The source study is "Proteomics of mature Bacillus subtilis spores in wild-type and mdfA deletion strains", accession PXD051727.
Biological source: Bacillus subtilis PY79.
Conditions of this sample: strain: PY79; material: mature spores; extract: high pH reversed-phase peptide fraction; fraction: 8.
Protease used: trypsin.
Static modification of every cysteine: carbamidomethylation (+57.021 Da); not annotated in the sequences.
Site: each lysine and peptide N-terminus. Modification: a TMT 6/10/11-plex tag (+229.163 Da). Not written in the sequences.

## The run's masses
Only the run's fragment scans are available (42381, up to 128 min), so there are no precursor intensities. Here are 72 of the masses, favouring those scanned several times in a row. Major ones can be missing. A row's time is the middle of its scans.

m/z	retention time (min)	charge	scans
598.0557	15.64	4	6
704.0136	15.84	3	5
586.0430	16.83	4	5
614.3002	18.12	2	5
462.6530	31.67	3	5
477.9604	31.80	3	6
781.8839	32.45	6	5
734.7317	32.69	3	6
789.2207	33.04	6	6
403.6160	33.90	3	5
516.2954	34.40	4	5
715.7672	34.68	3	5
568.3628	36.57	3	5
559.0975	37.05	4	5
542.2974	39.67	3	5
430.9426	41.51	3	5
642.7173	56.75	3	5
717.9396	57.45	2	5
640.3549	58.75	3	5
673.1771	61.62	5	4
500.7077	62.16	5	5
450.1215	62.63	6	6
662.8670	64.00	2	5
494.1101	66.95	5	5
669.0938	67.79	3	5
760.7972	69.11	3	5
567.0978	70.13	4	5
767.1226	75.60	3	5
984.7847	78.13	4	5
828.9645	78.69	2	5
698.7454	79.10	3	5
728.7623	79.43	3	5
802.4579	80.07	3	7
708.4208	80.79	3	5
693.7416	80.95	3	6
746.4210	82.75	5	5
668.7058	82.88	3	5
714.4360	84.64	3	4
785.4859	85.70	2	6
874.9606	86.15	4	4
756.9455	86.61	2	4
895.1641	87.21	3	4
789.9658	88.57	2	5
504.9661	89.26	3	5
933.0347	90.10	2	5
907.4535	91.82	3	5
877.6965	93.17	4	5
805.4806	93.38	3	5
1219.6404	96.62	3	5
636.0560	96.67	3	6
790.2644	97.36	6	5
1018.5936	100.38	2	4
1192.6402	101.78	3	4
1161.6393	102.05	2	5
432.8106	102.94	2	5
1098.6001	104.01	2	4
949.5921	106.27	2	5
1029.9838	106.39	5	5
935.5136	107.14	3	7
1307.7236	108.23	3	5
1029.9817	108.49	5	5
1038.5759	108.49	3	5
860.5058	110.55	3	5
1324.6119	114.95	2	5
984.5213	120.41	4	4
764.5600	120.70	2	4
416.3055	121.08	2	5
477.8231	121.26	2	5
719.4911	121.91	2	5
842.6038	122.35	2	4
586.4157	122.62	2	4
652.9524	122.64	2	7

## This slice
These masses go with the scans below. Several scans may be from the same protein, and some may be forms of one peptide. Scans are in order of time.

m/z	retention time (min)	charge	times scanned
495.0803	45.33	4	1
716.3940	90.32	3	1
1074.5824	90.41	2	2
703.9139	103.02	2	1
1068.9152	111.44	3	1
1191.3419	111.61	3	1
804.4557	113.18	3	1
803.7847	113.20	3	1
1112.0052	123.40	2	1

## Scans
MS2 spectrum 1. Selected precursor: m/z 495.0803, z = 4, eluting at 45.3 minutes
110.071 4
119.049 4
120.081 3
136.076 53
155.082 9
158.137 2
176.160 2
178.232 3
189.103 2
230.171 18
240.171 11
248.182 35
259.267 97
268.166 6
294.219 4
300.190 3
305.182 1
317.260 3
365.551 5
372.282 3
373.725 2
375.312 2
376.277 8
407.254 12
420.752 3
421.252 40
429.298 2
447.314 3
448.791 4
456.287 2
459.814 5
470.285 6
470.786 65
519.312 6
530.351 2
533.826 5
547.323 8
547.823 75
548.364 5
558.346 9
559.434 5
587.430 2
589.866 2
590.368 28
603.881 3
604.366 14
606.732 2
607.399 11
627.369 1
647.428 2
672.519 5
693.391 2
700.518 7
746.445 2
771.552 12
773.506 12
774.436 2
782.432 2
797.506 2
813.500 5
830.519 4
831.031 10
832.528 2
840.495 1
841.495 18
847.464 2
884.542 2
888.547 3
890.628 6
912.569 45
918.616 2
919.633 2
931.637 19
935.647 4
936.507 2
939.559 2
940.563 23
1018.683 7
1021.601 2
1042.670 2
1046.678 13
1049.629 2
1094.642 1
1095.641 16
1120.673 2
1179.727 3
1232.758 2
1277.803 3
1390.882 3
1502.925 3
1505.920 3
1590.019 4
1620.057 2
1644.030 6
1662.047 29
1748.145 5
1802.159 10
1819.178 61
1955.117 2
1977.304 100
Proposed sequence: KLAFQPTKK (0.90)
From: Spore coat polysaccharide biosynthesis protein SpsB (spsB, P39622)
Marked peaks:
ion	m/z
y1+	376.277
y4+	931.637
y5++	530.351
y6++	603.881
y7+	1277.803
y8+	1390.882
b1+	587.430
b1++	294.219
b2+	700.518
b3+	771.552
b4+	918.616
b4++	459.814
b5+	1046.678
y5-NH3+	1042.670
a1+	559.434
a2+	672.519
a4+	890.628
a5+	1018.683
prec+	1977.304
imm F	120.081
tag ion	230.171

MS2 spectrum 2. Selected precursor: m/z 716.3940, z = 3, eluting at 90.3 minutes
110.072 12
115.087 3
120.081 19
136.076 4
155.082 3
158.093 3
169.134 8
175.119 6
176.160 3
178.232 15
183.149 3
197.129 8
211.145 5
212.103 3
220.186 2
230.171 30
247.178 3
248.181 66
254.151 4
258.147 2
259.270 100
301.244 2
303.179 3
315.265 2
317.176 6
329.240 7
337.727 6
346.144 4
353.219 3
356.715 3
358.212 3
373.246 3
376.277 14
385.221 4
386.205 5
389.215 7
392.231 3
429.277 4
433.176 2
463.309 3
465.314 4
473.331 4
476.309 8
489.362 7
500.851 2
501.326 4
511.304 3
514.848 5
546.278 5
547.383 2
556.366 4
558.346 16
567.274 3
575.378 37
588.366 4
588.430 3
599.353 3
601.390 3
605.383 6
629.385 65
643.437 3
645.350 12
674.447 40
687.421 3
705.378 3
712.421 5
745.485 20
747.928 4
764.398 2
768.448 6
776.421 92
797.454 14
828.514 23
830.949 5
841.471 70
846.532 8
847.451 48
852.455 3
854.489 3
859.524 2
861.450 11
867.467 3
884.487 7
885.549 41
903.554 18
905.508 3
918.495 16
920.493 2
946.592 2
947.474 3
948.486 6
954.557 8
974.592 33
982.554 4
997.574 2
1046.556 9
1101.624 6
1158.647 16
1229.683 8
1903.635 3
Proposed sequence: VTAGAM(ox)AAAGFIPVVGWAGR (0.99)
From: Toxin YwqJ (ywqJ, P96722)
Marked peaks:
ion	m/z
y1+	175.119
y3+	303.179
y5+	546.278
y6+	645.350
y8+	841.471
y9+	954.557
y10+	1101.624
y11+	1158.647
y12+	1229.683
b1+	329.240
b3+	501.326
b4+	558.346
b5+	629.385
b6+	776.421
b7+	847.451
b8+	918.495
b10+	1046.556
y1-NH3+	158.093
b6-CH4SO+	712.421
b10-CH4SO+	982.554
a1+	301.244
a3+	473.331
a5+	601.390
internal PVVG	353.219
internal FIP	358.212
imm F	120.081
tag ion	230.171

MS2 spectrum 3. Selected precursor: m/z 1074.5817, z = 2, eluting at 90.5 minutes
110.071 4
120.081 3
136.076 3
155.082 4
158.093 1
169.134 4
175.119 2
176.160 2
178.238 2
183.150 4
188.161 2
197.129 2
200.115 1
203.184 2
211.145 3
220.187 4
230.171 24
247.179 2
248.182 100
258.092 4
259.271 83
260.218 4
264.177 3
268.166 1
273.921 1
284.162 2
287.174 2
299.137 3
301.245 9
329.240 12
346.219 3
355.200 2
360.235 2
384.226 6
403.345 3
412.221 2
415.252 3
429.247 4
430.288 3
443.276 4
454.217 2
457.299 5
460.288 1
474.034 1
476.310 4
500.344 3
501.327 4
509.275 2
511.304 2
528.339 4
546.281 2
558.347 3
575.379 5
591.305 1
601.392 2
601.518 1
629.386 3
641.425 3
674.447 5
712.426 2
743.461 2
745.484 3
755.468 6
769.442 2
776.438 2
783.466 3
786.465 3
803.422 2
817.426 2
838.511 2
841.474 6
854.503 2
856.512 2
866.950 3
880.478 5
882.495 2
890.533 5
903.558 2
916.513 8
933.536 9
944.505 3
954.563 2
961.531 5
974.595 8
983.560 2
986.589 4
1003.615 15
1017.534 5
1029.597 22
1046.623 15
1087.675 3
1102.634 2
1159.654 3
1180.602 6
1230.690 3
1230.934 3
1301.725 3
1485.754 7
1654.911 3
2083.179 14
Proposed sequence: VTAGAM(ox)AAAGFIPVVGWAGR with an M+1 precursor (0.80)
From: Toxin YwqJ (ywqJ, P96722), if the peptide is right
Marked peaks:
ion	m/z
y1+	175.119
y5+	546.281
y8+	841.474
y9+	954.563
b1+	329.240
b2+	430.288
b3+	501.327
b4+	558.347
b5+	629.386
y1-NH3+	158.093
b6-CH4SO+	712.426
b7-CH4SO+	783.466
b8-CH4SO+	854.503
a1+	301.245
a5+	601.392
imm F	120.081
tag ion	230.171

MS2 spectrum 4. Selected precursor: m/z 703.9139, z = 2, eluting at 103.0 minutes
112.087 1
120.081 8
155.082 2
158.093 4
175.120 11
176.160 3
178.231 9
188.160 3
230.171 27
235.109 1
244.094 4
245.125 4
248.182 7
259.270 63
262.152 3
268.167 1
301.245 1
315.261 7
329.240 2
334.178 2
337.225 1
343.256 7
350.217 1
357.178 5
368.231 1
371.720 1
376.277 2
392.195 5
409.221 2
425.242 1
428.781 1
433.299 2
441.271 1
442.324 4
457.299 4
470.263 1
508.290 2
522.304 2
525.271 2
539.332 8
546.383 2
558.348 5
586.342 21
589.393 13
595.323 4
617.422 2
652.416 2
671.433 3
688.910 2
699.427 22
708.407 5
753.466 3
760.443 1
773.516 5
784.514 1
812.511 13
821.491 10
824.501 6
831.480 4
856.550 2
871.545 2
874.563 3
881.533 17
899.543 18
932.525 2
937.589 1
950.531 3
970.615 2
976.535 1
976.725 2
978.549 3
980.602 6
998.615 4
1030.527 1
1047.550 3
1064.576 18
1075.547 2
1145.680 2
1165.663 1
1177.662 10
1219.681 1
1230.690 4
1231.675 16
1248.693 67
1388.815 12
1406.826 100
Proposed sequence: LNELLSVFSR (0.99)
From: Pyrroline-5-carboxylate reductase 3 (proG, Q00777)
Marked peaks:
ion	m/z
y1+	175.120
y2+	262.152
y3+	409.221
y4+	508.290
y5+	595.323
y6+	708.407
y7+	821.491
y8+	950.531
y9+	1064.576
b1+	343.256
b2+	457.299
b3+	586.342
b4+	699.427
b5+	812.511
b6+	899.543
b7+	998.615
b8+	1145.680
y1-NH3+	158.093
y2-NH3+	245.125
y3-NH3+	392.195
y8-H2O+	932.525
y9-NH3+	1047.550
b6-H2O+	881.533
b7-H2O+	980.602
a1+	315.261
a3+	558.348
a4+	671.433
a5+	784.514
a6+	871.545
a7+	970.615
prec+	1406.826
internal SVF	334.178
internal NEL	357.178
internal NELL	470.263
imm R-NH3	112.087
imm F	120.081
tag ion	230.171
Further peaks fit a co-eluting peptide: VLFIATANNLATIPGPLR, charge 3, m/z 704.09; its peaks: b2+ 442.324, y5+ 539.332, b3+ 589.393, y6+ 652.416, y7+ 753.466, b5+ 773.516, y8+ 824.501, b6+ 874.563, y9+ 937.589

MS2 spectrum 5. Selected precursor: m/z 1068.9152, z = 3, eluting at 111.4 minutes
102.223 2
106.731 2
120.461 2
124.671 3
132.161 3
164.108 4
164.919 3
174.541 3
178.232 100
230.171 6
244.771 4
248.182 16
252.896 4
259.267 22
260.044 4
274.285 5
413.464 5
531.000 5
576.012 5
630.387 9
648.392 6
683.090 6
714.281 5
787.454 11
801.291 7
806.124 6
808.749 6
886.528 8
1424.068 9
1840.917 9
Proposed sequence: unassigned

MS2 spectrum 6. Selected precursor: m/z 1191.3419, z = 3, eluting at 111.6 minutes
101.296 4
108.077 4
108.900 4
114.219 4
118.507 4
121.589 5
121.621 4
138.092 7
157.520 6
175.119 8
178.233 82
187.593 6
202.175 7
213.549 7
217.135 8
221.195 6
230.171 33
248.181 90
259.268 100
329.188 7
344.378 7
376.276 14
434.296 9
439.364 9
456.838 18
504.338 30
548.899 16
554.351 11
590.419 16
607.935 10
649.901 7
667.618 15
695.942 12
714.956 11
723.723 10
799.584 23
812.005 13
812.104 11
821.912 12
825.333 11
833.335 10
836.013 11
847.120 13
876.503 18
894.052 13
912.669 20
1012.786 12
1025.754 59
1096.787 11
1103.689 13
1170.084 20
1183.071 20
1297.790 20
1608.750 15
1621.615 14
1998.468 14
Proposed sequence: KIVLIATQPFSEDFYSGVLQGLSDQK with an M+1 precursor (0.85)
From: Spore coat polysaccharide biosynthesis protein SpsB (spsB, P39622)
Marked peaks:
ion	m/z
y1+	376.276
y2+	504.338
y6+	876.503
b3+	799.584
b4+	912.669
b4++	456.838
b5+	1025.754
b6+	1096.787
b6++	548.899
b7-H2O++	590.419
tag ion	230.171

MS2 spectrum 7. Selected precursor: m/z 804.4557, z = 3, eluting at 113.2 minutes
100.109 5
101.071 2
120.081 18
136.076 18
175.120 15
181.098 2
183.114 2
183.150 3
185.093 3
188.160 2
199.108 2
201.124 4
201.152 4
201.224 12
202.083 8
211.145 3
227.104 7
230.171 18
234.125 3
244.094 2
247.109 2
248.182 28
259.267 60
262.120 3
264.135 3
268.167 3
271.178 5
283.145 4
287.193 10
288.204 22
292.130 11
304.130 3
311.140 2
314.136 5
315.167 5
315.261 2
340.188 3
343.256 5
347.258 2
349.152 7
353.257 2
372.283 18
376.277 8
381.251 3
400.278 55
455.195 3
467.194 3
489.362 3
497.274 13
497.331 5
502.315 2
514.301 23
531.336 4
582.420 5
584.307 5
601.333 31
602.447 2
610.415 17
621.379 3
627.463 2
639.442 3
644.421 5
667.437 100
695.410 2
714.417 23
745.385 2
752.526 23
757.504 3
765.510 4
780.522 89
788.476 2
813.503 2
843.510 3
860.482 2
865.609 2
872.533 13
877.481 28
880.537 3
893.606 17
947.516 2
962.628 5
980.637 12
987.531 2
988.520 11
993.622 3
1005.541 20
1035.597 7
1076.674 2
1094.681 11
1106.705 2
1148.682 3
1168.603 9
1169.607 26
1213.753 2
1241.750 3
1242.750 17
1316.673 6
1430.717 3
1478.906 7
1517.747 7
Proposed sequence: GIPLGLISNFYQYISPELR with an M+2 precursor (0.99)
From: Spore coat polysaccharide biosynthesis protein SpsB (spsB, P39622)
Marked peaks:
ion	m/z
y1+	175.120
y2+	288.204
y4+	514.301
y5+	601.333
y6+	714.417
y7+	877.481
y8+	1005.541
y9+	1168.603
b1+	287.193
b2+	400.278
b3+	497.331
b4+	610.415
b5+	667.437
b6+	780.522
b7+	893.606
b8+	980.637
b9+	1094.681
b10+	1241.750
y2-NH3+	271.178
y4-NH3+	497.274
y5-NH3+	584.307
y8-H2O+	987.531
y8-NH3+	988.520
b8-H2O+	962.628
b9-H2O+	1076.674
a2+	372.283
a4+	582.420
a5+	639.442
a6+	752.526
a7+	865.609
a10+	1213.753
internal IS-H2O	183.114
internal IP-CO	183.150
internal SP	185.093
internal PE-CO	199.108
internal IS	201.124
internal SN	202.083
internal IP	211.145
internal PE	227.104
internal NF-CO	234.125
internal NF	262.120
internal YQ-CO	264.135
internal PLG	268.167
internal FY-CO	283.145
internal YQ	292.130
internal FY	311.140
internal SPE	314.136
internal ISN	315.167
internal PEL	340.188
internal SNF	349.152
internal IPLG	381.251
internal YQY	455.195
imm Q	101.071
imm F	120.081
imm Y	136.076
tag ion	230.171
y9+ 13C	1169.607
b10+ 13C	1242.750

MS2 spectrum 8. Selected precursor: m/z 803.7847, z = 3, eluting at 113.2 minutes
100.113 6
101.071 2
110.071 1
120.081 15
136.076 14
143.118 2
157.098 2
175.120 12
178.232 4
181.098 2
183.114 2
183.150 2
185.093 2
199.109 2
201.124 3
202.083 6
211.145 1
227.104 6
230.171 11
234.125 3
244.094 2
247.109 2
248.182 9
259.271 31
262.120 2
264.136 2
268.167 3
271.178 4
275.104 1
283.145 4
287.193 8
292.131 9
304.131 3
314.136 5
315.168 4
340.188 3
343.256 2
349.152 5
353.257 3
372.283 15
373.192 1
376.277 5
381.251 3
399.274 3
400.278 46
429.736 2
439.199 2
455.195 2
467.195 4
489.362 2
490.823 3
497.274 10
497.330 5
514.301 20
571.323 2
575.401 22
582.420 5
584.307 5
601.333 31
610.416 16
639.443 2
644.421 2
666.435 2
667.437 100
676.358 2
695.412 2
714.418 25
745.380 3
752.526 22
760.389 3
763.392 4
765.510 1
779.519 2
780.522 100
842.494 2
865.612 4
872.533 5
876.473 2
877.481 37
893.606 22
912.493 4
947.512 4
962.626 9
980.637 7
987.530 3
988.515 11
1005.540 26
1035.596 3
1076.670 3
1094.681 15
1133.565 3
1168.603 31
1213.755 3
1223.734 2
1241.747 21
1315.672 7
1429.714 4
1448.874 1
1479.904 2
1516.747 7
Proposed sequence: GIPLGLISNFYQYISPELR (0.99)
From: Spore coat polysaccharide biosynthesis protein SpsB (spsB, P39622)
Marked peaks:
ion	m/z
y1+	175.120
y4+	514.301
y5+	601.333
y6+	714.418
y7+	877.481
y8+	1005.540
y9+	1168.603
y10+	1315.672
y11+	1429.714
y12+	1516.747
b1+	287.193
b2+	400.278
b3+	497.330
b4+	610.416
b5+	667.437
b6+	780.522
b7+	893.606
b8+	980.637
b9+	1094.681
b10+	1241.747
y2-NH3+	271.178
y4-NH3+	497.274
y5-NH3+	584.307
y8-H2O+	987.530
y8-NH3+	988.515
b8-H2O+	962.626
b9-H2O+	1076.670
b10-H2O+	1223.734
a2+	372.283
a4+	582.420
a5+	639.443
a6+	752.526
a7+	865.612
a10+	1213.755
internal SP-CO	157.098
internal IS-H2O	183.114
internal IP-CO	183.150
internal SP	185.093
internal PE-CO	199.109
internal IS	201.124
internal SN	202.083
internal IP	211.145
internal PE	227.104
internal NF-CO	234.125
internal NF	262.120
internal YQ-CO	264.136
internal PLG	268.167
internal YQ	292.131
internal SPE	314.136
internal ISN	315.168
internal PEL	340.188
internal SNF	349.152
internal IPLG	381.251
internal FYQ	439.199
internal YQY	455.195
imm Q	101.071
imm F	120.081
imm Y	136.076
tag ion	230.171

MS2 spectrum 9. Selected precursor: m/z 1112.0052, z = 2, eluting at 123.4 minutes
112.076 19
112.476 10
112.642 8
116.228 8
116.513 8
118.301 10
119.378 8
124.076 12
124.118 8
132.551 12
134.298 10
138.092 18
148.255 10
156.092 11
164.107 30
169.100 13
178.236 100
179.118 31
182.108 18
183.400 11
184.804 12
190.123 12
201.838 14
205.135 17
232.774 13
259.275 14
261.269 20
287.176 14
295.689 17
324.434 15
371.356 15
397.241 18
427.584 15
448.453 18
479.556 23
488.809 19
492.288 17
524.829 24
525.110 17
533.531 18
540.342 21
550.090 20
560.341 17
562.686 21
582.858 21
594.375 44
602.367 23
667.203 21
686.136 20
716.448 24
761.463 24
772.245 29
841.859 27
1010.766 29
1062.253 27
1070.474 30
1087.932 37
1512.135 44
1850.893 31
Proposed sequence: not identified

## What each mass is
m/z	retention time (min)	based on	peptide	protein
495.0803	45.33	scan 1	KLAFQPTKK	spsB
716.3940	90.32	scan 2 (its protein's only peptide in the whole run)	VTAGAM(ox)AAAGFIPVVGWAGR	ywqJ (rests on one peptide)
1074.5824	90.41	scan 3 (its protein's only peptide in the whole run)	VTAGAM(ox)AAAGFIPVVGWAGR with an M+1 precursor (uncertain)	ywqJ, if the peptide is right (rests on one peptide)
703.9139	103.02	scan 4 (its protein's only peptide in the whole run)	LNELLSVFSR	proG (rests on one peptide)
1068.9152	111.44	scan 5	unassigned	-
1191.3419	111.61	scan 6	KIVLIATQPFSEDFYSGVLQGLSDQK with an M+1 precursor	spsB
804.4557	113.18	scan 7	GIPLGLISNFYQYISPELR with an M+2 precursor	spsB
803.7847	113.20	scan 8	GIPLGLISNFYQYISPELR	spsB
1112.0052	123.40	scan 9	unassigned	-

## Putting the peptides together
- Scans 1, 6, 7 and 8: 3 peptides of Spore coat polysaccharide biosynthesis protein SpsB (spsB, P39622). These scans cover residues 26-44 and 289-322 of its 474 residues.